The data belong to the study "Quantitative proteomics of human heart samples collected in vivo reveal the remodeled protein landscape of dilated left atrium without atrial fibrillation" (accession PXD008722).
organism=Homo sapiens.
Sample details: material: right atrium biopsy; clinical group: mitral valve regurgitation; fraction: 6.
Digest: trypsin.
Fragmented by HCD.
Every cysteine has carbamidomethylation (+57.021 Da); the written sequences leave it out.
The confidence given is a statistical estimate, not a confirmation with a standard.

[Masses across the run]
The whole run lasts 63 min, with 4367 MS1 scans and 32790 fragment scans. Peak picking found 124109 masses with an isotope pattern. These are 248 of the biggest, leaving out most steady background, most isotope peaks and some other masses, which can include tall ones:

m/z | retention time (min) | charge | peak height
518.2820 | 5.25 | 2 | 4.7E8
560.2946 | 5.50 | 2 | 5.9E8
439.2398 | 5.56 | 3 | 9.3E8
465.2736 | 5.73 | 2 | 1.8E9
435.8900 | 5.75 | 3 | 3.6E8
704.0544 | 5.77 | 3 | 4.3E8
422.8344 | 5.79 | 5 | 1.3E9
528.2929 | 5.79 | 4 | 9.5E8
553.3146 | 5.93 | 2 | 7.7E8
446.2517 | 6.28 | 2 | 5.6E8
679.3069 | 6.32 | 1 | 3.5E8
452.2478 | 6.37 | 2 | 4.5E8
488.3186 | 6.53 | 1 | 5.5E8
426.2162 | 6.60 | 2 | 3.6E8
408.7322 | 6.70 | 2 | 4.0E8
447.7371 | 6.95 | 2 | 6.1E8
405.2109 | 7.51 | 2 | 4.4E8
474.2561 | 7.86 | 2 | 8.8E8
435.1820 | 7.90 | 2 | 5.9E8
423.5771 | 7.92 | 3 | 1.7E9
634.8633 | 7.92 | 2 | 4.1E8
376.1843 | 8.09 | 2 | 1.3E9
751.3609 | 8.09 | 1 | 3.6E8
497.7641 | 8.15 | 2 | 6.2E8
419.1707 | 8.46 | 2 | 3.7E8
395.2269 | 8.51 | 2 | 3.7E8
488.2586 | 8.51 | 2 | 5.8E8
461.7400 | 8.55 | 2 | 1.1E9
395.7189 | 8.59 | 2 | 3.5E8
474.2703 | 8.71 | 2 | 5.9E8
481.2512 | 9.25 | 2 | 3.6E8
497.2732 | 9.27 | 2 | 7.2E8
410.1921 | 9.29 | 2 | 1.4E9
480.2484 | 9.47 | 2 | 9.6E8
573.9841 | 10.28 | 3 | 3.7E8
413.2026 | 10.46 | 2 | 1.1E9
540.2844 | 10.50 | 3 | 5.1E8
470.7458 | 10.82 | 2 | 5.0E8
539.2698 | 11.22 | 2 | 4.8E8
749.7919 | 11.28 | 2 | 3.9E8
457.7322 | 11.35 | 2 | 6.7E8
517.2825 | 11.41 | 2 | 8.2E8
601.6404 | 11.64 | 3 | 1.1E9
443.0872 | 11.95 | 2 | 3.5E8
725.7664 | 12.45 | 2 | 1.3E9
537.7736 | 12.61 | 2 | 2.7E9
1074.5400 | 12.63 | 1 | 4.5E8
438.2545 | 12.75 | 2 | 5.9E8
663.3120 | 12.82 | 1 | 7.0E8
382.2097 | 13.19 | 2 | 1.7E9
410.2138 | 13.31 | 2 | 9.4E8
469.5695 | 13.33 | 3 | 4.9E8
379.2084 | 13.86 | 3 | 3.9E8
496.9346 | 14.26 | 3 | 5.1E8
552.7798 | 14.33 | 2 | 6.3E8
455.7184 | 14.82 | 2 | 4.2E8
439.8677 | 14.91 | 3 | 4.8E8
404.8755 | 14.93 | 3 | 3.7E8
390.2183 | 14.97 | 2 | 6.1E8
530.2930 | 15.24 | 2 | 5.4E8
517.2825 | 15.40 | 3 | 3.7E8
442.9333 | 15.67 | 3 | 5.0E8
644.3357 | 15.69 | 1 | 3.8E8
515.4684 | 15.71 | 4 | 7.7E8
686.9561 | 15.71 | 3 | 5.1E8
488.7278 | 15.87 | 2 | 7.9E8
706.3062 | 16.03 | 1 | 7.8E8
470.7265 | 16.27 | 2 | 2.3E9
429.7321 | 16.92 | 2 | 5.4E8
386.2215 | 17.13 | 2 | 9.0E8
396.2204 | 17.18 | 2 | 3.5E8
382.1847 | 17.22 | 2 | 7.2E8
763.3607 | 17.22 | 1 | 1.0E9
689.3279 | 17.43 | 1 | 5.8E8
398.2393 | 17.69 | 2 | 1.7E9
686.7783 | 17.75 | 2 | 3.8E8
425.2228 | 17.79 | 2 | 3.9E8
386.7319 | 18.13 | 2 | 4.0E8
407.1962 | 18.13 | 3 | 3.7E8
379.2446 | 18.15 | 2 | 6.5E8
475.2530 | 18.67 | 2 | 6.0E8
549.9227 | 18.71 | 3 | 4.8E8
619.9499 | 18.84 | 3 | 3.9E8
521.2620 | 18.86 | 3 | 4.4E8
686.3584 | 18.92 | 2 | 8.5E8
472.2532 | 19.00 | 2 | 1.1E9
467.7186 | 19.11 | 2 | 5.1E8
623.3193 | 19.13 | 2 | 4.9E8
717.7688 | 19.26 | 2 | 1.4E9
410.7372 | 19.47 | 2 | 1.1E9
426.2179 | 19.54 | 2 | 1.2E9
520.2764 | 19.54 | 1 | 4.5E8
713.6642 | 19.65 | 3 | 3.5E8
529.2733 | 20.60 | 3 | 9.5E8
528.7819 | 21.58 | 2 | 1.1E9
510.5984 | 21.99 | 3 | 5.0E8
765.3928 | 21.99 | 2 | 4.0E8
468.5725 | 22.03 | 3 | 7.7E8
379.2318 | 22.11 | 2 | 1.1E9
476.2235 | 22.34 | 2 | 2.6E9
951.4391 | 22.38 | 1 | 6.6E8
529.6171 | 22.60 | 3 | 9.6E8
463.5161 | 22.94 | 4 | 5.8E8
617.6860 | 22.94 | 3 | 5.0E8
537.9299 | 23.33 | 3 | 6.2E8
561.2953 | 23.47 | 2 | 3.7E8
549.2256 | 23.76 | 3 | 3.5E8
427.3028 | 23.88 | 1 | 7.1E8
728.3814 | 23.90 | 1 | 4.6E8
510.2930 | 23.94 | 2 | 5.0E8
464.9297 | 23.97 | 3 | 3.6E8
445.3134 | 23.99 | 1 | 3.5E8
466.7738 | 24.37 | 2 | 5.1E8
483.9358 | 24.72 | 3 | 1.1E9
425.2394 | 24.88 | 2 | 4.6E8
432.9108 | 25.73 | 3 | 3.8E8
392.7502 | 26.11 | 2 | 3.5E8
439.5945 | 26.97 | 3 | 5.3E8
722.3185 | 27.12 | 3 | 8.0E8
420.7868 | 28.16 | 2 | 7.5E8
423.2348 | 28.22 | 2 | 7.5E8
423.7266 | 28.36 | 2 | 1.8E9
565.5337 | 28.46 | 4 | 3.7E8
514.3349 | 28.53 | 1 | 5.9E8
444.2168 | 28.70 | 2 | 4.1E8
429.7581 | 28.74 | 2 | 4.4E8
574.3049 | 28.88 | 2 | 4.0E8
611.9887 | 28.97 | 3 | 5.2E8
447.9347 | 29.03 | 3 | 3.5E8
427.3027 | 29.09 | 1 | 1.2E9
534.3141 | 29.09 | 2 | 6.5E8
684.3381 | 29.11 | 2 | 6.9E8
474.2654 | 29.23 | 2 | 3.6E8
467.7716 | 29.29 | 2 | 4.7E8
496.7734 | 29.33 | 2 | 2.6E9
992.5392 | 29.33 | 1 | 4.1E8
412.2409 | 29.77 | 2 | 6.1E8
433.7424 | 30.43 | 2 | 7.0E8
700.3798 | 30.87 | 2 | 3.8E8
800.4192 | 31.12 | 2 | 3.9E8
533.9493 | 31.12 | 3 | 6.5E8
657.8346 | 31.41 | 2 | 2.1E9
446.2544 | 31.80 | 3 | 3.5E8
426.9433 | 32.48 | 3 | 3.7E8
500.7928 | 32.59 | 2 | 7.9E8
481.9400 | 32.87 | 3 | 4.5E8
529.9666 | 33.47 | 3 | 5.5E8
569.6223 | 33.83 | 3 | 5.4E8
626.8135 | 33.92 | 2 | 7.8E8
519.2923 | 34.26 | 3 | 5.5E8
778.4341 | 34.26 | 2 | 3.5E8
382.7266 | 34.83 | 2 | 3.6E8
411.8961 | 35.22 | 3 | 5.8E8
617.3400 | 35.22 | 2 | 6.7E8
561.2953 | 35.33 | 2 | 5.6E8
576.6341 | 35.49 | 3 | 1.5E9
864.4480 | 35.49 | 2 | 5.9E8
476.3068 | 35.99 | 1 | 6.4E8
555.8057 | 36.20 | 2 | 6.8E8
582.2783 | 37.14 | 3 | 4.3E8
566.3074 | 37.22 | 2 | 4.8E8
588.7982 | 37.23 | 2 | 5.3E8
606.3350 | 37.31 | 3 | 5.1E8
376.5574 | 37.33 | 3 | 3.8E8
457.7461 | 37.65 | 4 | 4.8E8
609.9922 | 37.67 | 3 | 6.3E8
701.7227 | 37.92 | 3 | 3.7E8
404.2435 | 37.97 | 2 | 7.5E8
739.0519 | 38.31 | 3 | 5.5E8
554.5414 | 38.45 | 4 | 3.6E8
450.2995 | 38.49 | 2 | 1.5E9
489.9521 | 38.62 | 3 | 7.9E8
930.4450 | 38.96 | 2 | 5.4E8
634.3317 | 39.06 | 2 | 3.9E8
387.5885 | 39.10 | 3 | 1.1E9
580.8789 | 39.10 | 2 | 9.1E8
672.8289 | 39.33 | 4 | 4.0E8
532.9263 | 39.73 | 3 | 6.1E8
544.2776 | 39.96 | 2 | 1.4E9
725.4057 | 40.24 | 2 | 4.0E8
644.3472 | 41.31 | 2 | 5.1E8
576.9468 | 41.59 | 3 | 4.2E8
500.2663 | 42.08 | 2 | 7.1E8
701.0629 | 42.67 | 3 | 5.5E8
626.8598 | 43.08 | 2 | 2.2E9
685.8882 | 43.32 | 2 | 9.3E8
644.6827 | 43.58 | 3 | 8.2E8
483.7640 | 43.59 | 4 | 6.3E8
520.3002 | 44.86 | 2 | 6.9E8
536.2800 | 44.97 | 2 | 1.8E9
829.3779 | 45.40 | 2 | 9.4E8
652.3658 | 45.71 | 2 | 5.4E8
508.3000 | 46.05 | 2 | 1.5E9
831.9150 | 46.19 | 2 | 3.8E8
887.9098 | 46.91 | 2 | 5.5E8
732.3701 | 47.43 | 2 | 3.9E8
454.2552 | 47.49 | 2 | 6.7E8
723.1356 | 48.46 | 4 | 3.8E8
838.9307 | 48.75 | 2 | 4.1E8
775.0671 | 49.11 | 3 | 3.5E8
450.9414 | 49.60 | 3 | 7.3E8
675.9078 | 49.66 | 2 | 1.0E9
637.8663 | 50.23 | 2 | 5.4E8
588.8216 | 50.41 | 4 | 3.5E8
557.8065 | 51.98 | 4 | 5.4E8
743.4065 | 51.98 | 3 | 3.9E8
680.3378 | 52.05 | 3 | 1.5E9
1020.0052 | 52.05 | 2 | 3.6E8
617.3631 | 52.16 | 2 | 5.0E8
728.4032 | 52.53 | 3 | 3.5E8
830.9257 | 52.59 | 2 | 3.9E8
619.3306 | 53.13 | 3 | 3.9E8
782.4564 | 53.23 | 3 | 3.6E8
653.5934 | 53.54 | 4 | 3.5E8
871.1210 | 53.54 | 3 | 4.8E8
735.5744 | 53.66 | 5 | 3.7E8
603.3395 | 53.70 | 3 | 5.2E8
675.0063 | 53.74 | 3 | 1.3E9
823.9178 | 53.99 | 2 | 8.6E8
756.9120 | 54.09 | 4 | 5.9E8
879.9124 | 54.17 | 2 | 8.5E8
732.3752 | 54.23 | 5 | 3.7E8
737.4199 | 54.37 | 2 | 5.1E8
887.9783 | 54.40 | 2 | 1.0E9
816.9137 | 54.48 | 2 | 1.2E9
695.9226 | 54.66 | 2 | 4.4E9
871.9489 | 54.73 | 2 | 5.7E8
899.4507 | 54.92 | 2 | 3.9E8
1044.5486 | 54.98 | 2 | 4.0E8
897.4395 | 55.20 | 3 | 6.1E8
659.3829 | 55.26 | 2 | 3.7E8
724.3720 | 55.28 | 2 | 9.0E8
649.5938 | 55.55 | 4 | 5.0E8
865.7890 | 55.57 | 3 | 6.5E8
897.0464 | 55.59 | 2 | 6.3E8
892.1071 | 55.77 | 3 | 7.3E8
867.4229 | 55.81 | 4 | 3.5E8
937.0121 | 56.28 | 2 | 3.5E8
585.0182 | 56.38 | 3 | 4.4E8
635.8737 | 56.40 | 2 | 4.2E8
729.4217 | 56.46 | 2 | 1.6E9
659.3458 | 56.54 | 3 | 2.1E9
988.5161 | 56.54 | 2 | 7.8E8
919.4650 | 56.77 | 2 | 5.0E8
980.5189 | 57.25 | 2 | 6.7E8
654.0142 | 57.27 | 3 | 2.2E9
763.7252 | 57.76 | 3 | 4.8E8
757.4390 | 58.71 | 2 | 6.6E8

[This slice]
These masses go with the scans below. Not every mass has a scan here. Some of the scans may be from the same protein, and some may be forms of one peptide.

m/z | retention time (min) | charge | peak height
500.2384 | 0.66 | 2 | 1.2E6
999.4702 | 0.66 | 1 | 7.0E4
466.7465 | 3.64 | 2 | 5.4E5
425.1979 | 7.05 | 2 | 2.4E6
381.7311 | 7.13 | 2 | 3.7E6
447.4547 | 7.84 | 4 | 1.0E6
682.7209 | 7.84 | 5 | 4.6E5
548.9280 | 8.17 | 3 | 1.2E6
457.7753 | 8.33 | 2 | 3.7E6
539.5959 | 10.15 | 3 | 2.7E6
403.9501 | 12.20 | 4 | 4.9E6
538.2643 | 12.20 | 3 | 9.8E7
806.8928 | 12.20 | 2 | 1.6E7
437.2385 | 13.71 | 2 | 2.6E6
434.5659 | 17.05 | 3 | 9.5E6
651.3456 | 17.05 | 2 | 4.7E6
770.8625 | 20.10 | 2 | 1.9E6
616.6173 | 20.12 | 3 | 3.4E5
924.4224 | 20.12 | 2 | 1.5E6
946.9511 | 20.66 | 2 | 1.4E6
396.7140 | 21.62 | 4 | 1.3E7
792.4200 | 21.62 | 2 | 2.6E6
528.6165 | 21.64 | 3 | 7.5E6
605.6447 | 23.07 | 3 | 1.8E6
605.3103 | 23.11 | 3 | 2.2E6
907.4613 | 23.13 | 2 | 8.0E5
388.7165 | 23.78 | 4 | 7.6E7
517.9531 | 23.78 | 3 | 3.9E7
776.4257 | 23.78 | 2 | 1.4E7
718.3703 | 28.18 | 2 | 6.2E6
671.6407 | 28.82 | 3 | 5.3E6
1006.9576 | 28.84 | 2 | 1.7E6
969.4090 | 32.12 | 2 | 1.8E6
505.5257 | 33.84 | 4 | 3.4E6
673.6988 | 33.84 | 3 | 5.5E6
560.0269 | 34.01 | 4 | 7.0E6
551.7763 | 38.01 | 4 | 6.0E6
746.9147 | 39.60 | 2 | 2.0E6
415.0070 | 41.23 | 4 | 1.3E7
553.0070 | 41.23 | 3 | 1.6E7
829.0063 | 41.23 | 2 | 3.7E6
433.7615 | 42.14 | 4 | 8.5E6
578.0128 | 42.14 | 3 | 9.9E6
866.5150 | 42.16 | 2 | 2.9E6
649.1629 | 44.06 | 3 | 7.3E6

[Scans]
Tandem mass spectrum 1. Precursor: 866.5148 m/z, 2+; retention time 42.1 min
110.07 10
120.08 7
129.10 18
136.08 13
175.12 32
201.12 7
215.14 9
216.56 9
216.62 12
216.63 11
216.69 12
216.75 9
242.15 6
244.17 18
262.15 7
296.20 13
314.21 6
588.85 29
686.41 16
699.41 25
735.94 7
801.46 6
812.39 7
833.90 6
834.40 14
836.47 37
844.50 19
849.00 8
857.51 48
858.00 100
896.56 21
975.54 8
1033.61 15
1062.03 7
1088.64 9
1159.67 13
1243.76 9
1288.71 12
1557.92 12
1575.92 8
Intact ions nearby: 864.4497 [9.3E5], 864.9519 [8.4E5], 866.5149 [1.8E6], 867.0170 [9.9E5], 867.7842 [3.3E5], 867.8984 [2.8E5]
Peptide: ITVLEALRHPIQVSR
Conf.: very high
Could also be: none found
Peak labels:
- 175.12: y1
- 262.15: y2
- 699.41: y6
- 836.47: y7
- 588.85: y10^2
- 215.14: b2
- 314.21: b3
- 896.56: b8
- 1033.61: b9
- 1243.76: b11
- 686.41: b12^2
- 735.94: b13^2
- 1557.92: b14
- 975.54: y8-NH3
- 1088.64: y9-NH3
- 1159.67: y10-NH3
- 1288.71: y11-NH3
- 801.46: y14-NH3^2
- 296.20: b3-H2O
- 857.51: precursor-H2O^2
- 858.00: precursor-NH3^2
- 201.12: internal-TV
- 242.15: internal-IQ
- 110.07: imm(H)

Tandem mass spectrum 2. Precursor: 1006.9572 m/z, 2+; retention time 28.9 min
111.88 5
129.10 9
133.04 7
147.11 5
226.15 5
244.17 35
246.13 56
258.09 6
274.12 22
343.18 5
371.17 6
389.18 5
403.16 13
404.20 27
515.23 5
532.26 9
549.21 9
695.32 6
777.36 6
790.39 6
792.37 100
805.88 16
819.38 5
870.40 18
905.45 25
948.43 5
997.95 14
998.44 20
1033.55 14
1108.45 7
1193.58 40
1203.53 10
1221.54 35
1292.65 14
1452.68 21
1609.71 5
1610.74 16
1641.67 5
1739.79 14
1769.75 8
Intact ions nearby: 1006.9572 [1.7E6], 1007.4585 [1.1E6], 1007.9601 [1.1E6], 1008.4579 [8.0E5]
Peptide: CIEGTCVCKLPYQCPK
Conf.: very high
Could also be: none found
Peak labels:
- 147.11: y1
- 244.17: y2
- 404.20: y3
- 532.26: y4
- 695.32: y5
- 792.37: y6
- 905.45: y7
- 1033.55: y8
- 1193.58: y9
- 1292.65: y10
- 1452.68: y11
- 777.36: y12^2
- 1610.74: y13
- 805.88: y13^2
- 1739.79: y14
- 870.40: y14^2
- 274.12: b2
- 403.16: b3
- 1108.45: b9
- 1221.54: b10
- 1609.71: b13
- 1769.75: b14
- 129.10: y1-H2O
- 226.15: y2-H2O
- 515.23: y4-NH3
- 1203.53: b10-H2O
- 133.04: a1
- 246.13: a2
- 997.95: precursor-H2O^2
- 998.44: precursor-NH3^2
- 258.09: internal-CP
- 389.18: internal-PYQ
- 549.21: internal-PYQC

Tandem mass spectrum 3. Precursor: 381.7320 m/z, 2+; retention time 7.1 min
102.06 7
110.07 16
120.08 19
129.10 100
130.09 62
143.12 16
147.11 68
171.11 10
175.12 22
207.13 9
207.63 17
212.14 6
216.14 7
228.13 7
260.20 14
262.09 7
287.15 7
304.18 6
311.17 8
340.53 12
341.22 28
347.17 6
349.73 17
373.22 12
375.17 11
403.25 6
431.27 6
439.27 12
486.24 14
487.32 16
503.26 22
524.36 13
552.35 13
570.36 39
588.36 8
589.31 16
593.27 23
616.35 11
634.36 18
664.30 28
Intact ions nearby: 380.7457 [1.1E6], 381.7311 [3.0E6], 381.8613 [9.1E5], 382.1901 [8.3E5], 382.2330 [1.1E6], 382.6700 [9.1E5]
Peptide: KM(+15.99)GGLLK
Conf.: very high
Could also be: none found
Peak labels:
- 147.11: y1
- 260.20: y2
- 487.32: y5
- 634.36: y6
- 503.26: b5
- 616.35: b6
- 129.10: y1-H2O
- 130.09: y1-NH3
- 570.36: y6-CH4SO
- 212.14: b2-CH4SO
- 439.27: b5-CH4SO
- 486.24: b5-NH3
- 552.35: b6-CH4SO
- 588.36: a6
- 349.73: precursor-CH4SO^2
- 373.22: precursor-NH3^2
- 228.13: internal-GGL
- 262.09: internal-M(+15.99)GG
- 341.22: internal-GGLL
- 375.17: internal-M(+15.99)GGL

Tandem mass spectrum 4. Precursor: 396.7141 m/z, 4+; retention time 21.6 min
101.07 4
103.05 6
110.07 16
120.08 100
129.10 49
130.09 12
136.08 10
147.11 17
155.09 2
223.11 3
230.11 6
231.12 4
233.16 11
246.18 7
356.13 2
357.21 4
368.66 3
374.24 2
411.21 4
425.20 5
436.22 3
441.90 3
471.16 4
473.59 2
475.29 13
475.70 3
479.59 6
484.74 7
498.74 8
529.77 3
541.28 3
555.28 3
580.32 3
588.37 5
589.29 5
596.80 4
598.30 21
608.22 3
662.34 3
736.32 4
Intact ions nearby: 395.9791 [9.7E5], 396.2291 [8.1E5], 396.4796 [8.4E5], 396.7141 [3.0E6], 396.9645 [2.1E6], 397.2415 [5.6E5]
Peptide: FLKHW(+31.99)DHLTQVK
Conf.: high
Could also be: none found
Peak labels:
- 147.11: y1
- 246.18: y2
- 374.24: y3
- 475.29: y4
- 588.37: y5
- 529.77: y8^2
- 598.30: y9^2
- 662.34: y10^2
- 441.90: y10^3
- 479.59: y11^3
- 498.74: b7^2
- 555.28: b8^2
- 129.10: y1-H2O
- 130.09: y1-NH3
- 357.21: y3-NH3
- 589.29: y9-H2O^2
- 596.80: b9-H2O^2
- 233.16: a2
- 230.11: internal-TQ
- 356.13: internal-HW(+31.99)
- 471.16: internal-HW(+31.99)D
- 608.22: internal-HW(+31.99)DH
- 101.07: imm(Q)
- 110.07: imm(H)
- 120.08: imm(F)

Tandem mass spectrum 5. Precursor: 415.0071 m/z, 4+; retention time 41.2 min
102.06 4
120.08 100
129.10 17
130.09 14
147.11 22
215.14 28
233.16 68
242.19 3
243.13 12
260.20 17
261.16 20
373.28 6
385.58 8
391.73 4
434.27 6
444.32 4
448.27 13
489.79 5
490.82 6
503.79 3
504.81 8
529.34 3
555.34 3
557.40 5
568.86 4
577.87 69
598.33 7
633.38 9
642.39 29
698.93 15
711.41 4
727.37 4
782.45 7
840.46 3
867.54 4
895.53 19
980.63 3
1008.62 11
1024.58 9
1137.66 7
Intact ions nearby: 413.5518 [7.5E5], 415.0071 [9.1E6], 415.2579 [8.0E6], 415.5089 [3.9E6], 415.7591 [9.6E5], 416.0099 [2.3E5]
Peptide: LFLEPTRKDIALLK
Conf.: very high
Could also be: none found
Peak labels:
- 147.11: y1
- 260.20: y2
- 373.28: y3
- 444.32: y4
- 557.40: y5
- 529.34: y9^2
- 577.87: y10^2
- 385.58: y10^3
- 642.39: y11^2
- 698.93: y12^2
- 261.16: b2
- 129.10: y1-H2O
- 130.09: y1-NH3
- 242.19: y2-H2O
- 568.86: y10-H2O^2
- 633.38: y11-H2O^2
- 840.46: b7-NH3
- 233.16: a2
- 215.14: internal-LE-CO
- 243.13: internal-LE
- 598.33: internal-PTRKD
- 711.41: internal-PTRKDI
- 102.06: imm(E)
- 120.08: imm(F)

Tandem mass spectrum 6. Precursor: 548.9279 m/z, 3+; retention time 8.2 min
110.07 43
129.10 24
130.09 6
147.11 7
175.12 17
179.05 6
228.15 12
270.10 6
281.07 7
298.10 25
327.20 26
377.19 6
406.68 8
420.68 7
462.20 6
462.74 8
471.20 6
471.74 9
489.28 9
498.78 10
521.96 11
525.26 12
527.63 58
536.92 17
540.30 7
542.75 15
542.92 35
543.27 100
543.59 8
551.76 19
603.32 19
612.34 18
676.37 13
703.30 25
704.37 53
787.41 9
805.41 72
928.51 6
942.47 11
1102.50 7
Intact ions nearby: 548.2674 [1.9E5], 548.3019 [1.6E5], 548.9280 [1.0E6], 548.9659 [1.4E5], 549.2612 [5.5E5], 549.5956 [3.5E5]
Peptide: RAPW(+31.99)CHTTNSQVR
Conf.: high
Could also be: none found
Peak labels:
- 175.12: y1
- 489.28: y4
- 603.32: y5
- 704.37: y6
- 805.41: y7
- 942.47: y8
- 471.74: y8^2
- 1102.50: y9
- 551.76: y9^2
- 228.15: b2
- 543.27: b4
- 703.30: b5
- 420.68: b6^2
- 471.20: b7^2
- 787.41: y7-H2O
- 462.74: y8-H2O^2
- 542.75: y9-H2O^2
- 525.26: b4-H2O
- 462.20: b7-H2O^2
- 542.92: precursor-H2O^3
- 270.10: internal-CH-CO
- 298.10: internal-CH
- 110.07: imm(H)

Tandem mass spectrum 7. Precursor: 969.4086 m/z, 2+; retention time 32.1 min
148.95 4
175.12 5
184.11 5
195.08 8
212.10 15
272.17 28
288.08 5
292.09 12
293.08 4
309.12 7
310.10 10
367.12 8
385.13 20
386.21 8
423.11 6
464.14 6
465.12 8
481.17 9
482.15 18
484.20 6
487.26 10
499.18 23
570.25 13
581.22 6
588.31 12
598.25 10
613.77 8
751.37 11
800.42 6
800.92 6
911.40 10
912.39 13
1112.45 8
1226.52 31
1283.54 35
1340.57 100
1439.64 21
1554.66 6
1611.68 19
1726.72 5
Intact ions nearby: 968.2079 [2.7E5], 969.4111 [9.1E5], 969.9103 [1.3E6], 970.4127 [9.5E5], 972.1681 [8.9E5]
Peptide: NPDGDVGGPW(+31.99)CYTTNPR
Conf.: high
Could also be: none found
Peak labels:
- 175.12: y1
- 272.17: y2
- 386.21: y3
- 487.26: y4
- 588.31: y5
- 751.37: y6
- 911.40: y7
- 1226.52: y9
- 613.77: y9^2
- 1283.54: y10
- 1340.57: y11
- 1439.64: y12
- 1554.66: y13
- 1611.68: y14
- 1726.72: y15
- 912.39: y16^2
- 212.10: b2
- 499.18: b5
- 598.25: b6
- 1112.45: y8-NH3
- 195.08: b2-NH3
- 309.12: b3-H2O
- 310.10: b3-NH3
- 367.12: b4-NH3
- 481.17: b5-H2O
- 482.15: b5-NH3
- 581.22: b6-NH3
- 184.11: a2
- 570.25: a6
- 288.08: internal-DGD
- 385.13: internal-PDGD
- 484.20: internal-PDGDV

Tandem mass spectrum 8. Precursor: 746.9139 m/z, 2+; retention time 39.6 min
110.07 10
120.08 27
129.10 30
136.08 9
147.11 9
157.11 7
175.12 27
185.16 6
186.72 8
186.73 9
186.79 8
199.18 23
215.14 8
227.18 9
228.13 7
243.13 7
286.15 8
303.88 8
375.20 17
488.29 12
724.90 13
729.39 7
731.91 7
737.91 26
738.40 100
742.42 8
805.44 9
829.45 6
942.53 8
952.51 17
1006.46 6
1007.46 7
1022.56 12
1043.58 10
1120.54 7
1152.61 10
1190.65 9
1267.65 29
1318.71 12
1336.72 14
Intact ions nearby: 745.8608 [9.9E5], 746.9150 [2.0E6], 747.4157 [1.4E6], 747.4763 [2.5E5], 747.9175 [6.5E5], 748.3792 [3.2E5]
Peptide: RSNLSLASLTFQR
Conf.: very high
Could also be: none found
Peak labels:
- 175.12: y1
- 1022.56: y9
- 1336.72: y12
- 742.42: b7
- 829.45: b8
- 942.53: b9
- 1043.58: b10
- 1190.65: b11
- 1318.71: b12
- 157.11: y1-H2O
- 286.15: y2-NH3
- 737.91: precursor-H2O^2
- 738.40: precursor-NH3^2
- 215.14: internal-LT
- 228.13: internal-NL
- 120.08: imm(F)

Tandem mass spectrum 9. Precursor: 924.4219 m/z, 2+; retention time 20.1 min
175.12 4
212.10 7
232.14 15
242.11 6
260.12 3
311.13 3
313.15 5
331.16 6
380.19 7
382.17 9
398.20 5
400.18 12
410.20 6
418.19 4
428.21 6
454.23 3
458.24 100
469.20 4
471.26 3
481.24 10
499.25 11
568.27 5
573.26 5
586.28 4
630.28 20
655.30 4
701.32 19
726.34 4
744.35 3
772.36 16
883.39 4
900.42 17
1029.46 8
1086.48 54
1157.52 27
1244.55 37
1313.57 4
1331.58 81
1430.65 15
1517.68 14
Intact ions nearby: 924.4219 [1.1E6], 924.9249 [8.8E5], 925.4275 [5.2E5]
Peptide: ASATSVSSAGEQAAGDPEGR
Conf.: very high
Could also be: none found
Peak labels:
- 175.12: y1
- 232.14: y2
- 458.24: y4
- 573.26: y5
- 630.28: y6
- 701.32: y7
- 772.36: y8
- 900.42: y9
- 1029.46: y10
- 1086.48: y11
- 1157.52: y12
- 1244.55: y13
- 1331.58: y14
- 1430.65: y15
- 1517.68: y16
- 331.16: b4
- 418.19: b5
- 883.39: y9-NH3
- 1313.57: y14-H2O
- 212.10: b3-H2O
- 313.15: b4-H2O
- 400.18: b5-H2O
- 499.25: b6-H2O
- 586.28: b7-H2O
- 744.35: b9-H2O
- 242.11: internal-SAT-H2O
- 260.12: internal-SAT

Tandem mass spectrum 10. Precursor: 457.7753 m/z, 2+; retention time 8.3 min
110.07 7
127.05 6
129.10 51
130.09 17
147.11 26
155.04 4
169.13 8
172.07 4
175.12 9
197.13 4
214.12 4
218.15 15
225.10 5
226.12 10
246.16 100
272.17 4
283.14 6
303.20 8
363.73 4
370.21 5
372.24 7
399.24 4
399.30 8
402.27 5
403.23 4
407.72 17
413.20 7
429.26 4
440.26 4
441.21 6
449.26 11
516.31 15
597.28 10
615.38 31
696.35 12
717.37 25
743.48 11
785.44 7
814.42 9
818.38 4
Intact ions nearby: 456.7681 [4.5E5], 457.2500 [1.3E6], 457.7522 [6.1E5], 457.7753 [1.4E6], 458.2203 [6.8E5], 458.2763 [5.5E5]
Peptide: GNKVNVGVK
Conf.: very high
Could also be: none found
Peak labels:
- 147.11: y1
- 303.20: y3
- 402.27: y4
- 516.31: y5
- 615.38: y6
- 743.48: y7
- 372.24: y7^2
- 429.26: y8^2
- 172.07: b2
- 399.24: b4
- 129.10: y1-H2O
- 130.09: y1-NH3
- 363.73: y7-NH3^2
- 155.04: b2-NH3
- 283.14: b3-NH3
- 272.17: a3
- 449.26: precursor-NH3^2
- 370.21: internal-VNVG

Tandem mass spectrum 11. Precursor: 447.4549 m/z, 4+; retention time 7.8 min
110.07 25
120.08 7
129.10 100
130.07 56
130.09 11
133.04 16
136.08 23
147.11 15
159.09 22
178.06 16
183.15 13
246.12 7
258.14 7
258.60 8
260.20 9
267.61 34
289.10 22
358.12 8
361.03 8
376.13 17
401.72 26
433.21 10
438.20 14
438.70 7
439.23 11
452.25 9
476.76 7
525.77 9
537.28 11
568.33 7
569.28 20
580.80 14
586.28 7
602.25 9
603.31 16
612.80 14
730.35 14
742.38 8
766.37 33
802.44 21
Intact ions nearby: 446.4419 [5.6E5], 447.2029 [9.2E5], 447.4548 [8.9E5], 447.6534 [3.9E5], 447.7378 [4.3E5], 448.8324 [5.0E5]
Peptide: CQSWSSM(+15.99)TPHRHQK with an M+1 precursor
Conf.: very high
Could also be: none found
Peak labels:
- 147.11: y1
- 568.33: y4
- 802.44: y6
- 401.72: y6^2
- 452.25: y7^2
- 525.77: y8^2
- 569.28: y9^2
- 612.80: y10^2
- 289.10: b2
- 376.13: b3
- 129.10: y1-H2O
- 130.09: y1-NH3
- 258.14: y2-NH3
- 537.28: y9-CH4SO^2
- 580.80: y10-CH4SO^2
- 358.12: b3-H2O
- 133.04: a1
- 110.07: imm(H)
- 159.09: imm(W)

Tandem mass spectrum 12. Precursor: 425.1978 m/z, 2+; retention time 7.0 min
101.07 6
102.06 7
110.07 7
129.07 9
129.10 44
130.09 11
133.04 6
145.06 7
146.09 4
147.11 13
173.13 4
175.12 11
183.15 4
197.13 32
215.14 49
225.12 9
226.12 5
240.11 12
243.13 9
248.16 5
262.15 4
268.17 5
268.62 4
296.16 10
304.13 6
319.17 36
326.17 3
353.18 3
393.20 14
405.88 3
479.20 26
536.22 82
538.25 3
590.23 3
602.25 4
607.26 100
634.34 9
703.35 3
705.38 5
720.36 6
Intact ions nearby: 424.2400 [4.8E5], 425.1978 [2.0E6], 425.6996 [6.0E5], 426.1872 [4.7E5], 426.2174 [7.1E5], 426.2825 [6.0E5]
Peptide: ELAGCGSR
Conf.: very high
Could also be: none found
Peak labels:
- 175.12: y1
- 262.15: y2
- 319.17: y3
- 479.20: y4
- 240.11: y4^2
- 536.22: y5
- 268.62: y5^2
- 607.26: y6
- 304.13: y6^2
- 243.13: b2
- 590.23: y6-NH3
- 225.12: b2-H2O
- 296.16: b3-H2O
- 353.18: b4-H2O
- 102.06: a1
- 215.14: a2
- 101.07: internal-AG-CO
- 129.07: internal-AG
- 145.06: internal-GS
- 133.04: imm(C(cam))

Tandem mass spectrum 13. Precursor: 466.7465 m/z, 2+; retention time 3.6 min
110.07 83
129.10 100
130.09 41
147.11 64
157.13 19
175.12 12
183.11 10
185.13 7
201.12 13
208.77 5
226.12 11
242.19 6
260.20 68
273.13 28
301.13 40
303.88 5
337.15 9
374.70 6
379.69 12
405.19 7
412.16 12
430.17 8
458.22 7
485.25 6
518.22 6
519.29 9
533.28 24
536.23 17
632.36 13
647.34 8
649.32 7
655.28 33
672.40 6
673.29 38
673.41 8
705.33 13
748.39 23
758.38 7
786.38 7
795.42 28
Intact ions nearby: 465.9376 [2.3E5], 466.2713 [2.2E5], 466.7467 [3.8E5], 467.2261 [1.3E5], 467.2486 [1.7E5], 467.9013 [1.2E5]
Peptide: HYEKDIK
Conf.: very high
Could also be: none found
Peak labels:
- 147.11: y1
- 260.20: y2
- 632.36: y5
- 795.42: y6
- 301.13: b2
- 430.17: b3
- 673.29: b5
- 337.15: b5^2
- 786.38: b6
- 129.10: y1-H2O
- 130.09: y1-NH3
- 242.19: y2-H2O
- 412.16: b3-H2O
- 655.28: b5-H2O
- 273.13: a2
- 758.38: a6
- 536.23: internal-YEKD
- 110.07: imm(H)

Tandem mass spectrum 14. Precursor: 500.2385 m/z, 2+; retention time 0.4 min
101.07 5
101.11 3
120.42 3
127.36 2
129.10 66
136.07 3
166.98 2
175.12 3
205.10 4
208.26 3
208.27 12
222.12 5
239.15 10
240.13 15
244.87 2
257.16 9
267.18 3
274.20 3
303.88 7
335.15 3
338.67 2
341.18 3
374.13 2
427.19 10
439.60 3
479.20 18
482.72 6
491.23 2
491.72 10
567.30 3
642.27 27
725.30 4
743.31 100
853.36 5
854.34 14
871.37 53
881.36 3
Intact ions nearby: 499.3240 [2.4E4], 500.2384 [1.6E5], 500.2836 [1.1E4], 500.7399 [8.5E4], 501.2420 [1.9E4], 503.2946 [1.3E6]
Peptide: KQTYGSCR
Conf.: very high
Could also be: none found
Peak labels:
- 175.12: y1
- 335.15: y2
- 479.20: y4
- 642.27: y5
- 743.31: y6
- 871.37: y7
- 257.16: b2
- 725.30: y6-H2O
- 853.36: y7-H2O
- 854.34: y7-NH3
- 427.19: y7-H2O^2
- 239.15: b2-H2O
- 240.13: b2-NH3
- 341.18: b3-NH3
- 101.11: a1
- 491.23: precursor-H2O^2
- 491.72: precursor-NH3^2
- 101.07: imm(Q)
- 136.07: imm(Y)

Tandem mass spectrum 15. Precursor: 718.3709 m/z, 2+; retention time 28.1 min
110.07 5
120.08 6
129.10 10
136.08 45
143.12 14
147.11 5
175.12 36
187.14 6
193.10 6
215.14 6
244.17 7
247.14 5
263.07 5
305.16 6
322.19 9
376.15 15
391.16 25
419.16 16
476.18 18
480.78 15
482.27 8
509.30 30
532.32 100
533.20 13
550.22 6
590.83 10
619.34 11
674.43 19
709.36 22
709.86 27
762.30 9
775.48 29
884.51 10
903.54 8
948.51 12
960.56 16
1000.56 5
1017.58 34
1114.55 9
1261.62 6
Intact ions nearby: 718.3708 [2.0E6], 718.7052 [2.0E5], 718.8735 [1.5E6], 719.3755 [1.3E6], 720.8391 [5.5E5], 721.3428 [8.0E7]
Peptide: unknown

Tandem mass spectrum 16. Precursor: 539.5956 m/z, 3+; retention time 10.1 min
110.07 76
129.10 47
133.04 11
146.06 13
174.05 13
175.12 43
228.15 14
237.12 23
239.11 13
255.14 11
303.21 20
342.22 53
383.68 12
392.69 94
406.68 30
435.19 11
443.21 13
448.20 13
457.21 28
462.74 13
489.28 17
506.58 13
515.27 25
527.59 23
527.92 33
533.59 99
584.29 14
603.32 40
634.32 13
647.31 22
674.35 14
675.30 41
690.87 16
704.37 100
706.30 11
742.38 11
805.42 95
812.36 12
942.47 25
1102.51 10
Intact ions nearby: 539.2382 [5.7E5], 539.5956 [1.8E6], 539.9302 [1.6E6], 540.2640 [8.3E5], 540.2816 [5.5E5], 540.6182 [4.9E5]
Compared with scan 6, this peptide measures about 28.00 Da lighter. Recurring here: scan 6's b2, y1, y4, y5, y6, y7, y8 and y9. Shifted by that mass, divided by the ion's charge: scan 6's b4 to 515.27, b5 to 675.30, b6^2 to 406.68, b7^2 to 457.21.
Peptide: RAPW(+3.99)CHTTNSQVR
Conf.: high
Could also be: none found
Peak labels:
- 175.12: y1
- 489.28: y4
- 603.32: y5
- 704.37: y6
- 805.42: y7
- 942.47: y8
- 1102.51: y9
- 228.15: b2
- 515.27: b4
- 675.30: b5
- 812.36: b6
- 406.68: b6^2
- 457.21: b7^2
- 462.74: y8-H2O^2
- 448.20: b7-H2O^2
- 647.31: a5
- 533.59: precursor-H2O^3
- 239.11: internal-HT
- 110.07: imm(H)
- 133.04: imm(C(cam))

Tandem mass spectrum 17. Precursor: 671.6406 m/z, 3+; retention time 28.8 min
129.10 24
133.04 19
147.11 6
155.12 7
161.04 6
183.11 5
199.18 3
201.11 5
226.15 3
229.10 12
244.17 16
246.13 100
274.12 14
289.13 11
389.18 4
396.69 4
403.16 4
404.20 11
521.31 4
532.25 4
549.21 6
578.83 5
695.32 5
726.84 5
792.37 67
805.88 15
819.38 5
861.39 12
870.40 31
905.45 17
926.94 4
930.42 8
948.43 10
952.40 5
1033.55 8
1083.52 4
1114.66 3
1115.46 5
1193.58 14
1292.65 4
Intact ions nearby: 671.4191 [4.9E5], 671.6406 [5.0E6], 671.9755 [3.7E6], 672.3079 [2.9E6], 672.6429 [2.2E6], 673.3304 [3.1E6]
The same neutral mass as scan 2, in a different charge state and at about the same time. Recurring here: scan 2's y5, y6, y7, y8, y9, y10, y13^2 and y14^2.
Peptide: CIEGTCVCKLPYQCPK
Conf.: very high
Could also be: none found
Peak labels:
- 147.11: y1
- 244.17: y2
- 404.20: y3
- 532.25: y4
- 695.32: y5
- 792.37: y6
- 396.69: y6^2
- 905.45: y7
- 1033.55: y8
- 1193.58: y9
- 1292.65: y10
- 726.84: y11^2
- 805.88: y13^2
- 870.40: y14^2
- 926.94: y15^2
- 274.12: b2
- 403.16: b3
- 129.10: y1-H2O
- 226.15: y2-H2O
- 861.39: y14-H2O^2
- 133.04: a1
- 246.13: a2
- 289.13: internal-CK
- 389.18: internal-PYQ
- 549.21: internal-PYQC

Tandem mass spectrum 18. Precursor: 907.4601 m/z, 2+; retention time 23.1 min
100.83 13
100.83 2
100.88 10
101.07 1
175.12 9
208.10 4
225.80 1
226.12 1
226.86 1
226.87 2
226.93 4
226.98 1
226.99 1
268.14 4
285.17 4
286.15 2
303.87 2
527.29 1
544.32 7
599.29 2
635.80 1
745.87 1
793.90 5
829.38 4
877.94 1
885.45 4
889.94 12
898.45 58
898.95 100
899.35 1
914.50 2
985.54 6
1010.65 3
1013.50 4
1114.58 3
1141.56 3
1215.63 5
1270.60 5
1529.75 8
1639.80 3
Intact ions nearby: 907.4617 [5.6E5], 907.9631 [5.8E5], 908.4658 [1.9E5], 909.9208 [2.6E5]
Peptide: QRGQETEALQEQLQR
Conf.: very high
Could also be: none found
Peak labels:
- 175.12: y1
- 544.32: y4
- 914.50: y7
- 985.54: y8
- 1114.58: y9
- 1215.63: y10
- 1529.75: y13
- 285.17: b2
- 599.29: b5
- 829.38: b7
- 1013.50: b9
- 1141.56: b10
- 1270.60: b11
- 635.80: b11^2
- 1639.80: b14
- 286.15: y2-NH3
- 527.29: y4-NH3
- 268.14: b2-NH3
- 101.07: a1
- 898.45: precursor-H2O^2
- 898.95: precursor-NH3^2

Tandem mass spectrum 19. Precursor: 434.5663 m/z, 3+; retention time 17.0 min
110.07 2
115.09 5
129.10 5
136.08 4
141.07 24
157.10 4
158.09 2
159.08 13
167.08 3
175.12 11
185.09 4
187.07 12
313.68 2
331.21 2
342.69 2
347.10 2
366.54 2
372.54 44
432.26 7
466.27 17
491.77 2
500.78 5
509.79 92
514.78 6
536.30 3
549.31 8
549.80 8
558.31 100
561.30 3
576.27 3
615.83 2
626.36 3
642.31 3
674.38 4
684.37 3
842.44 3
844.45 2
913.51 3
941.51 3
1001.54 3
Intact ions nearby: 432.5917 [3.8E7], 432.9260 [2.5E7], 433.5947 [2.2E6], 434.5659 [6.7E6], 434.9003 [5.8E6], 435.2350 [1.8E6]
Peptide: ADPSTRIETGVR
Conf.: very high
Could also be: none found
Peak labels:
- 175.12: y1
- 331.21: y3
- 432.26: y4
- 561.30: y5
- 674.38: y6
- 466.27: y8^2
- 509.79: y9^2
- 558.31: y10^2
- 372.54: y10^3
- 615.83: y11^2
- 187.07: b2
- 158.09: y1-NH3
- 1001.54: y9-NH3
- 500.78: y9-H2O^2
- 549.31: y10-H2O^2
- 549.80: y10-NH3^2
- 159.08: a2
- 129.10: internal-GV-CO
- 157.10: internal-GV
- 167.08: internal-PS-H2O
- 185.09: internal-PS
- 684.37: internal-PSTRIE

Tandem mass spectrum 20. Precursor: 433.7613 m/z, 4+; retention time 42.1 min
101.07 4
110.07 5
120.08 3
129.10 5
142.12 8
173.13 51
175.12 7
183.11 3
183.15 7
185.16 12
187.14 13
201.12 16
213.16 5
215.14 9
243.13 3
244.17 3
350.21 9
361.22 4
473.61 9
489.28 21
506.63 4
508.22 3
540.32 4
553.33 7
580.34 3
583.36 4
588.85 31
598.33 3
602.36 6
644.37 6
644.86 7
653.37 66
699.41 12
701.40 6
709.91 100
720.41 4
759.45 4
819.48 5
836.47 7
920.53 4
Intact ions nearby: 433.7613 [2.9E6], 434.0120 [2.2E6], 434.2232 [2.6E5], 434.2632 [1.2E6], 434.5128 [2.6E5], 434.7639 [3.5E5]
Same neutral mass as scan 1, in a different charge state and at about the same time. Shared peaks include that scan's b2, y1, y6, y7 and y10^2.
Peptide: ITVLEALRHPIQVSR
Conf.: very high
Could also be: none found
Peak labels:
- 175.12: y1
- 361.22: y3
- 489.28: y4
- 602.36: y5
- 699.41: y6
- 350.21: y6^2
- 836.47: y7
- 553.33: y9^2
- 588.85: y10^2
- 653.37: y11^2
- 709.91: y12^2
- 473.61: y12^3
- 759.45: y13^2
- 506.63: y13^3
- 540.32: y14^3
- 215.14: b2
- 580.34: y10-NH3^2
- 644.37: y11-H2O^2
- 644.86: y11-NH3^2
- 701.40: y12-NH3^2
- 187.14: a2
- 173.13: internal-TV-CO
- 183.11: internal-TV-H2O
- 185.16: internal-VL-CO
- 201.12: internal-TV
- 213.16: internal-VL
- 243.13: internal-LE
- 101.07: imm(Q)
- 110.07: imm(H)

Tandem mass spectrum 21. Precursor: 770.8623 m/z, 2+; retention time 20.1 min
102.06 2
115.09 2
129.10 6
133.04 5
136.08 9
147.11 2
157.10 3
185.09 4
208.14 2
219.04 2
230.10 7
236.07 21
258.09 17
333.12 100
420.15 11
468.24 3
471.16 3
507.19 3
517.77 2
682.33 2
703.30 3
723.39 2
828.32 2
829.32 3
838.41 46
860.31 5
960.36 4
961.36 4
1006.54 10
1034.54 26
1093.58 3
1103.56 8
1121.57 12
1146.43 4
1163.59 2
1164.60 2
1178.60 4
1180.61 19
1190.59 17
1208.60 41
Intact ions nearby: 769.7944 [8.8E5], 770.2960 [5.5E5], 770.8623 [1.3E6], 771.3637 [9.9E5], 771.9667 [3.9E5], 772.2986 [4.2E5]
Peptide: GVAGPRGQDPVSSPCG
Conf.: very high
Could also be: none found
Peak labels:
- 236.07: y2
- 333.12: y3
- 420.15: y4
- 507.19: y5
- 703.30: y7
- 157.10: b2
- 723.39: b8
- 838.41: b9
- 468.24: b10^2
- 1034.54: b11
- 517.77: b11^2
- 1121.57: b12
- 1208.60: b13
- 1103.56: b12-H2O
- 1190.59: b13-H2O
- 129.10: a2
- 1006.54: a11
- 1093.58: a12
- 1180.61: a13
- 185.09: internal-SP
- 230.10: internal-PC-CO
- 258.09: internal-PC
- 133.04: imm(C(cam))

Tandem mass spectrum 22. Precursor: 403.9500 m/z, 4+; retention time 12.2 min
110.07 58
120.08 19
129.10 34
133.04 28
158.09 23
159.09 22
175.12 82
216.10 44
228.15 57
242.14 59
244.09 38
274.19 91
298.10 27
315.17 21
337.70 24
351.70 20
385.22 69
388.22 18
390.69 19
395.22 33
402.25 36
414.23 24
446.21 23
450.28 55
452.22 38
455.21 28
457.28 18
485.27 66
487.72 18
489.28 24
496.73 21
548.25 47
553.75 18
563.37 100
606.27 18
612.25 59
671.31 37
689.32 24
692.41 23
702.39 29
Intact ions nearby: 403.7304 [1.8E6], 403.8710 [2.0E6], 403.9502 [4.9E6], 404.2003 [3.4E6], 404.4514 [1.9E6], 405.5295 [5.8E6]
Against scan 16, the neutral mass is about 3.99 Da lighter. The peaks in common include scan 16's b2, y1 and y4. Moved by the same mass, divided by the ion's charge: that scan's b5 to 671.31, b7^2 to 455.21.
Peptide: RAPWCHTTNSQVR
Conf.: very high
Could also be: none found
Peak labels:
- 175.12: y1
- 274.19: y2
- 402.25: y3
- 489.28: y4
- 228.15: b2
- 671.31: b5
- 455.21: b7^2
- 606.27: b10^2
- 158.09: y1-NH3
- 385.22: y3-NH3
- 446.21: b7-H2O^2
- 496.73: b8-H2O^2
- 553.75: b9-H2O^2
- 216.10: internal-TN
- 298.10: internal-CH
- 315.17: internal-SQV
- 110.07: imm(H)
- 133.04: imm(C(cam))
- 159.09: imm(W)

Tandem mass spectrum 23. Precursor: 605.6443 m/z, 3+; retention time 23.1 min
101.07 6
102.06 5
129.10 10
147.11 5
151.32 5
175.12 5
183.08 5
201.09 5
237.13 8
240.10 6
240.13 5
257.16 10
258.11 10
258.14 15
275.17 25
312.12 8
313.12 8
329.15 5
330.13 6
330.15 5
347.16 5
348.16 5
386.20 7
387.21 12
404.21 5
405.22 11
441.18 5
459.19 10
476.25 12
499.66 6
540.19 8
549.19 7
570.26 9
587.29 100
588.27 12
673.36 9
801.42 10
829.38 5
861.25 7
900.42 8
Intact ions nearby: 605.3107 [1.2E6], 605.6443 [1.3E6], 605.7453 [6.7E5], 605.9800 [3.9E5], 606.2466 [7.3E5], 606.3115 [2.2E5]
Peptide: QRGQETEALQEQLQR with an M+1 precursor
Conf.: high
Could also be: none found
Peak labels:
- 175.12: y1
- 673.36: y5
- 801.42: y6
- 829.38: b7
- 900.42: b8
- 101.07: a1
- 102.06: imm(E)

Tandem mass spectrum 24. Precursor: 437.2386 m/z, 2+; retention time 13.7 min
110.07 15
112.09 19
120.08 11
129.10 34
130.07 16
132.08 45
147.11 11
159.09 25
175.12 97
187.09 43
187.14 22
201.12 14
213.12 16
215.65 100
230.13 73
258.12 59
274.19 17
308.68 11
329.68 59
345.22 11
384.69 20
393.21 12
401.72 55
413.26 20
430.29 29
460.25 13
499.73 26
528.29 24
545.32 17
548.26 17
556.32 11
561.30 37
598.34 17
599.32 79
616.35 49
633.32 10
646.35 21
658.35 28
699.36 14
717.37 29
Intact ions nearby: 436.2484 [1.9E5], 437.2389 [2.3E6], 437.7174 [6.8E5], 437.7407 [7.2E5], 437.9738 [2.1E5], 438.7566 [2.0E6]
Peptide: AWADVRR
Conf.: very high
Could also be: none found
Peak labels:
- 175.12: y1
- 430.29: y3
- 545.32: y4
- 616.35: y5
- 308.68: y5^2
- 401.72: y6^2
- 258.12: b2
- 699.36: b6
- 413.26: y3-NH3
- 528.29: y4-NH3
- 598.34: y5-H2O
- 599.32: y5-NH3
- 393.21: y6-NH3^2
- 230.13: a2
- 112.09: imm(R-NH3)
- 159.09: imm(W)

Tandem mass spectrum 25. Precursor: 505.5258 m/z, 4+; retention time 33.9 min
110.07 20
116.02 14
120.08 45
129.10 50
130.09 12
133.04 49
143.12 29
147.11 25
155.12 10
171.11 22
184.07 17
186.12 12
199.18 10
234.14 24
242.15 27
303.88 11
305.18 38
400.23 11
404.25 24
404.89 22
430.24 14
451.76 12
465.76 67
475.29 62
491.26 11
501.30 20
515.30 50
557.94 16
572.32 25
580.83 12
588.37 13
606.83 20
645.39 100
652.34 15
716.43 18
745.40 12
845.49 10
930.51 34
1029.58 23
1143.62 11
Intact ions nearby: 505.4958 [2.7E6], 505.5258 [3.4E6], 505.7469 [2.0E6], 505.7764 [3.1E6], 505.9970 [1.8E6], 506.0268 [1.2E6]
Peptide: GKFGRVDVAVNCAGIAVASK
Conf.: very high
Could also be: none found
Peak labels:
- 147.11: y1
- 234.14: y2
- 305.18: y3
- 404.25: y4
- 475.29: y5
- 588.37: y6
- 716.43: y8
- 186.12: b2
- 430.24: b8^2
- 930.51: b9
- 465.76: b9^2
- 1029.58: b10
- 515.30: b10^2
- 1143.62: b11
- 572.32: b11^2
- 652.34: b12^2
- 129.10: y1-H2O
- 130.09: y1-NH3
- 143.12: internal-VA-CO
- 171.11: internal-VA
- 242.15: internal-AGI
- 120.08: imm(F)
- 133.04: imm(C(cam))

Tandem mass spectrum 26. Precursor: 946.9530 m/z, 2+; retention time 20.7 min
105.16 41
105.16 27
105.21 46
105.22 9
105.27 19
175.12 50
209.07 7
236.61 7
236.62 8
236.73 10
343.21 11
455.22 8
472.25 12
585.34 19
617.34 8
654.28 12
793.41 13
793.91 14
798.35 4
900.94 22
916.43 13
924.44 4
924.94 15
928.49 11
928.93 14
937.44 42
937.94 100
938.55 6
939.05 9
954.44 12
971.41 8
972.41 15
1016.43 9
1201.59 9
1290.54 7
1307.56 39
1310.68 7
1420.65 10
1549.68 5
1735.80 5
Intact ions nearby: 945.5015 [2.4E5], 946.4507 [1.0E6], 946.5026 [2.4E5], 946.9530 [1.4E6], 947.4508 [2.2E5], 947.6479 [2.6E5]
Peptide: VSRELPGHTGYLSCCR with an M+1 precursor
Conf.: high
Could also be: none found
Peak labels:
- 175.12: y1
- 1016.43: y8
- 1307.56: y11
- 654.28: y11^2
- 1420.65: y12
- 1549.68: y13
- 343.21: b3
- 472.25: b4
- 585.34: b5
- 1310.68: b12
- 1290.54: y11-NH3
- 455.22: b4-NH3
- 937.44: precursor-H2O^2
- 937.94: precursor-NH3^2

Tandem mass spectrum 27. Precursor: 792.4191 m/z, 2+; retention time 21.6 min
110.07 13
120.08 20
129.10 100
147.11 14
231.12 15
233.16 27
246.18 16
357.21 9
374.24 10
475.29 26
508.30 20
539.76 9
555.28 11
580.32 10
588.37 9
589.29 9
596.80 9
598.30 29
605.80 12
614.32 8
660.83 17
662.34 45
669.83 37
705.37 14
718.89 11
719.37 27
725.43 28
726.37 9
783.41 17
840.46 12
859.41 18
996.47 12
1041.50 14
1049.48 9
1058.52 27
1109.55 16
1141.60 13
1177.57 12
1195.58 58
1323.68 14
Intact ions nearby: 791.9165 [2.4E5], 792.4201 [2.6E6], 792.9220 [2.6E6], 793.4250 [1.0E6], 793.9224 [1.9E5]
The same neutral mass as scan 4, in a different charge state and at about the same time. The peaks in common include that scan's b8^2, y1, y2, y3, y4, y5, y9^2 and y10^2.
Peptide: FLKHW(+31.99)DHLTQVK
Conf.: high
Could also be: none found
Peak labels:
- 147.11: y1
- 246.18: y2
- 374.24: y3
- 475.29: y4
- 588.37: y5
- 725.43: y6
- 840.46: y7
- 1058.52: y8
- 1195.58: y9
- 598.30: y9^2
- 1323.68: y10
- 662.34: y10^2
- 718.89: y11^2
- 859.41: b6
- 996.47: b7
- 1109.55: b8
- 555.28: b8^2
- 605.80: b9^2
- 669.83: b10^2
- 719.37: b11^2
- 129.10: y1-H2O
- 357.21: y3-NH3
- 1041.50: y8-NH3
- 1177.57: y9-H2O
- 589.29: y9-H2O^2
- 508.30: b4-H2O
- 726.37: b5-H2O
- 596.80: b9-H2O^2
- 660.83: b10-H2O^2
- 233.16: a2
- 783.41: precursor-H2O^2
- 110.07: imm(H)
- 120.08: imm(F)

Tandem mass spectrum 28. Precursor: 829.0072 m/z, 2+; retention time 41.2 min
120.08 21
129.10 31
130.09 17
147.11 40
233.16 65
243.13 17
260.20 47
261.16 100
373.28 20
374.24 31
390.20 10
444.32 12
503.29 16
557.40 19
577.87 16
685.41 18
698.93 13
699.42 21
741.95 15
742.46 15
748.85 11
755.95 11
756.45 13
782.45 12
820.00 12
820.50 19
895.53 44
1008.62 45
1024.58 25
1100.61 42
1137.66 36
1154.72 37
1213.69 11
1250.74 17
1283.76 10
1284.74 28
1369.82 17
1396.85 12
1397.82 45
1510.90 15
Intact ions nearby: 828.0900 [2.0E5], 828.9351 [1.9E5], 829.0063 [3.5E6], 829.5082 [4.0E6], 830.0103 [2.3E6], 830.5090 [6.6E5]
The same neutral mass as scan 5, at another charge and at about the same time. The peaks in common include that scan's b2, y1, y2, y3, y4, y5, y10^2 and y12^2.
Peptide: LFLEPTRKDIALLK
Conf.: very high
Could also be: none found
Peak labels:
- 147.11: y1
- 260.20: y2
- 373.28: y3
- 444.32: y4
- 557.40: y5
- 1154.72: y10
- 577.87: y10^2
- 1283.76: y11
- 1396.85: y12
- 698.93: y12^2
- 261.16: b2
- 374.24: b3
- 503.29: b4
- 1100.61: b9
- 1213.69: b10
- 1284.74: b11
- 1397.82: b12
- 699.42: b12^2
- 1510.90: b13
- 755.95: b13^2
- 129.10: y1-H2O
- 130.09: y1-NH3
- 233.16: a2
- 1369.82: a12
- 820.00: precursor-H2O^2
- 820.50: precursor-NH3^2
- 243.13: internal-LE
- 390.20: internal-FLE
- 120.08: imm(F)
- 756.45: b13^2 M+1

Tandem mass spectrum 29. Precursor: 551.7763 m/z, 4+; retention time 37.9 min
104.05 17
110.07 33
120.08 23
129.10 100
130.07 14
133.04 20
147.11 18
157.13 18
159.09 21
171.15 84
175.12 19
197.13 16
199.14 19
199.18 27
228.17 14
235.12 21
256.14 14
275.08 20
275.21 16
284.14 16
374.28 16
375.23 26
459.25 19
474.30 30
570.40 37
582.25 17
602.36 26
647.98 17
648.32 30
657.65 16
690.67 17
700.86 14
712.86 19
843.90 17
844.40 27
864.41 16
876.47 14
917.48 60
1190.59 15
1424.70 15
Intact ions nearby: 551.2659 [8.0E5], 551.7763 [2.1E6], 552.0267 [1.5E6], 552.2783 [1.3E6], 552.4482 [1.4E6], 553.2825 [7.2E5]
Peptide: VVGGCVAHPHSWPW(+31.99)QVSLR
Conf.: low
Could also be: none found
Peak labels:
- 175.12: y1
- 375.23: y3
- 474.30: y4
- 602.36: y5
- 917.48: y7
- 459.25: y7^2
- 1190.59: y9
- 1424.70: y11
- 712.86: y11^2
- 199.14: b2
- 171.15: a2
- 228.17: a3
- 235.12: internal-HP
- 256.14: internal-WP-CO
- 275.08: internal-GGC
- 284.14: internal-WP
- 110.07: imm(H)
- 133.04: imm(C(cam))
- 159.09: imm(W)

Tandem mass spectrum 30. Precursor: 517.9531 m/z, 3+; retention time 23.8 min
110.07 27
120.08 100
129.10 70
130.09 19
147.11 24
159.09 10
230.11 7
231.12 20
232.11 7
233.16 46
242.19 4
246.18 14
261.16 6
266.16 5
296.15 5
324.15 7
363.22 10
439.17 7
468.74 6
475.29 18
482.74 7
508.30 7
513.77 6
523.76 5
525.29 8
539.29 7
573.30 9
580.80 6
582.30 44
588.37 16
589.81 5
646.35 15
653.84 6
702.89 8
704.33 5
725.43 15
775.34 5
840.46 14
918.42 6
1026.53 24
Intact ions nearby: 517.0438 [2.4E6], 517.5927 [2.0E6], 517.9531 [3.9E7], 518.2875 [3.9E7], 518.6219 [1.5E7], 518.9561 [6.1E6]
Compared with scan 27, the neutral mass is about 31.99 Da lighter. Recurring here: that scan's y1, y2, y4, y5, y6 and y7. Shifted by that mass, divided by the ion's charge: scan 27's b8^2 to 539.29, b9^2 to 589.81, b10^2 to 653.84, y8 to 1026.53, y9^2 to 582.30.
Peptide: FLKHWDHLTQVK
Conf.: very high
Could also be: none found
Peak labels:
- 147.11: y1
- 246.18: y2
- 475.29: y4
- 588.37: y5
- 725.43: y6
- 363.22: y6^2
- 840.46: y7
- 1026.53: y8
- 513.77: y8^2
- 582.30: y9^2
- 646.35: y10^2
- 702.89: y11^2
- 261.16: b2
- 482.74: b7^2
- 539.29: b8^2
- 589.81: b9^2
- 653.84: b10^2
- 129.10: y1-H2O
- 130.09: y1-NH3
- 573.30: y9-H2O^2
- 508.30: b4-H2O
- 580.80: b9-H2O^2
- 233.16: a2
- 230.11: internal-TQ
- 242.19: internal-LK
- 266.16: internal-KH
- 296.15: internal-HW-CO
- 324.15: internal-HW
- 439.17: internal-HWD
- 110.07: imm(H)
- 120.08: imm(F)
- 159.09: imm(W)

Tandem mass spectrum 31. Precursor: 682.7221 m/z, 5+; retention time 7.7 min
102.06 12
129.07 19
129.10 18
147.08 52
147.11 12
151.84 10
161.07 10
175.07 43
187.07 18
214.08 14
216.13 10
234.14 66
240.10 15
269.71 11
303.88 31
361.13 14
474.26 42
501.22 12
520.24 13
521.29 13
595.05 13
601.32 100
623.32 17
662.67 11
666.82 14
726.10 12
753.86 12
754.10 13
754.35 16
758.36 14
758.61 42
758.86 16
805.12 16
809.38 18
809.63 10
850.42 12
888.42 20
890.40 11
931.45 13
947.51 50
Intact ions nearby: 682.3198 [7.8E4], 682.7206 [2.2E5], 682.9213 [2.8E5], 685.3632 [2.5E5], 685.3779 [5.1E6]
Peptide: unassigned

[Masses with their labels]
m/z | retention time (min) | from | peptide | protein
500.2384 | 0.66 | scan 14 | KQTYGSCR | LACTB
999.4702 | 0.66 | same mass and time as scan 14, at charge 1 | KQTYGSCR | LACTB
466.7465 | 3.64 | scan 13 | HYEKDIK | LACTB
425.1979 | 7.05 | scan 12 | ELAGCGSR | NADK2
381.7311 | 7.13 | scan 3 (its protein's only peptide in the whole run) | KM(+15.99)GGLLK | MT-ND5 (rests on one peptide)
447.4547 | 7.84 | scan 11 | CQSWSSM(+15.99)TPHRHQK with an M+1 precursor | PLG
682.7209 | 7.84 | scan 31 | not assigned | -
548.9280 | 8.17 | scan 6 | RAPW(+31.99)CHTTNSQVR | PLG
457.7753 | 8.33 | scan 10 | GNKVNVGVK | CNN1
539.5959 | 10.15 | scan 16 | RAPW(+3.99)CHTTNSQVR | PLG
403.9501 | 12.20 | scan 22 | RAPWCHTTNSQVR | PLG
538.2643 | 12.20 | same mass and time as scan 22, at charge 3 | RAPWCHTTNSQVR | PLG
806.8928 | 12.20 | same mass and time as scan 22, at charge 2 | RAPWCHTTNSQVR | PLG
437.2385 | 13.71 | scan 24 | AWADVRR | MRPS34
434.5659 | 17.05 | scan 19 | ADPSTRIETGVR | MCCC1
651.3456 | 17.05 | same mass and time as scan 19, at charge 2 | ADPSTRIETGVR | MCCC1
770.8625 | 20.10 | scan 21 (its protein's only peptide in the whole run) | GVAGPRGQDPVSSPCG | CLCC1 (rests on one peptide)
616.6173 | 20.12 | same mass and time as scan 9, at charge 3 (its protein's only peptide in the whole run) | ASATSVSSAGEQAAGDPEGR | PANK2 (rests on one peptide)
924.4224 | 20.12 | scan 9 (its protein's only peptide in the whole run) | ASATSVSSAGEQAAGDPEGR | PANK2 (rests on one peptide)
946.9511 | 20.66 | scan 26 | VSRELPGHTGYLSCCR with an M+1 precursor | GNB2 (or a close relative)
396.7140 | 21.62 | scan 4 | FLKHW(+31.99)DHLTQVK | ECHS1
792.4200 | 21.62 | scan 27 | FLKHW(+31.99)DHLTQVK | ECHS1
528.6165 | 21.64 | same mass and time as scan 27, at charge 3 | FLKHW(+31.99)DHLTQVK | ECHS1
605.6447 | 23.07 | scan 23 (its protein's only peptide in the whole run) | QRGQETEALQEQLQR with an M+1 precursor | RILP (rests on one peptide)
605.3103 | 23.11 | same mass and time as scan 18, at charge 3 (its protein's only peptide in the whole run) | QRGQETEALQEQLQR | RILP (rests on one peptide)
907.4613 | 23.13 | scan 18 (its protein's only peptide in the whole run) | QRGQETEALQEQLQR | RILP (rests on one peptide)
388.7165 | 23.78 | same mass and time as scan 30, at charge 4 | FLKHWDHLTQVK | ECHS1
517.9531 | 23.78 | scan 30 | FLKHWDHLTQVK | ECHS1
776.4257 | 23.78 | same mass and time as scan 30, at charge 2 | FLKHWDHLTQVK | ECHS1
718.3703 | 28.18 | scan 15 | not assigned | -
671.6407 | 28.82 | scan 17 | CIEGTCVCKLPYQCPK | CFI
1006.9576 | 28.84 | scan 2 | CIEGTCVCKLPYQCPK | CFI
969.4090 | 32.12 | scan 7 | NPDGDVGGPW(+31.99)CYTTNPR | PLG
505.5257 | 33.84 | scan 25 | GKFGRVDVAVNCAGIAVASK | HSD17B10
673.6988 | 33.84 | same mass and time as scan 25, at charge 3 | GKFGRVDVAVNCAGIAVASK | HSD17B10
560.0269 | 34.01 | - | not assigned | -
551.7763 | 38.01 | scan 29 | VVGGCVAHPHSWPW(+31.99)QVSLR (only a guess) | PLG, if the peptide is right
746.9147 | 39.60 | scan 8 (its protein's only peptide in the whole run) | RSNLSLASLTFQR | MYCT1 (rests on one peptide)
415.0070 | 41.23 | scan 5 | LFLEPTRKDIALLK | PLG
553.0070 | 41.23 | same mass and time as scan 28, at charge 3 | LFLEPTRKDIALLK | PLG
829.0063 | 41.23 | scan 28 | LFLEPTRKDIALLK | PLG
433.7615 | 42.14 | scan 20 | ITVLEALRHPIQVSR | ATAD3A (or a close relative)
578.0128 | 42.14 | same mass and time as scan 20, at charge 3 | ITVLEALRHPIQVSR | ATAD3A (or a close relative)
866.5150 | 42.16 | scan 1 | ITVLEALRHPIQVSR | ATAD3A (or a close relative)
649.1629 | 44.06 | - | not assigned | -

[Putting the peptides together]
- Scans 5, 6, 7, 11, 16, 22 and 28: 4 peptides of Plasminogen (PLG, P00747). These scans cover residues 331-343, 398-411, 533-549 and 657-670 of its 810 residues. Scan 29 may belong here too.
- Scans 13 and 14: 2 peptides of Serine beta-lactamase-like protein LACTB, mitochondrial (LACTB, P83111). These scans cover residues 222-228 and 470-477 of its 547 residues.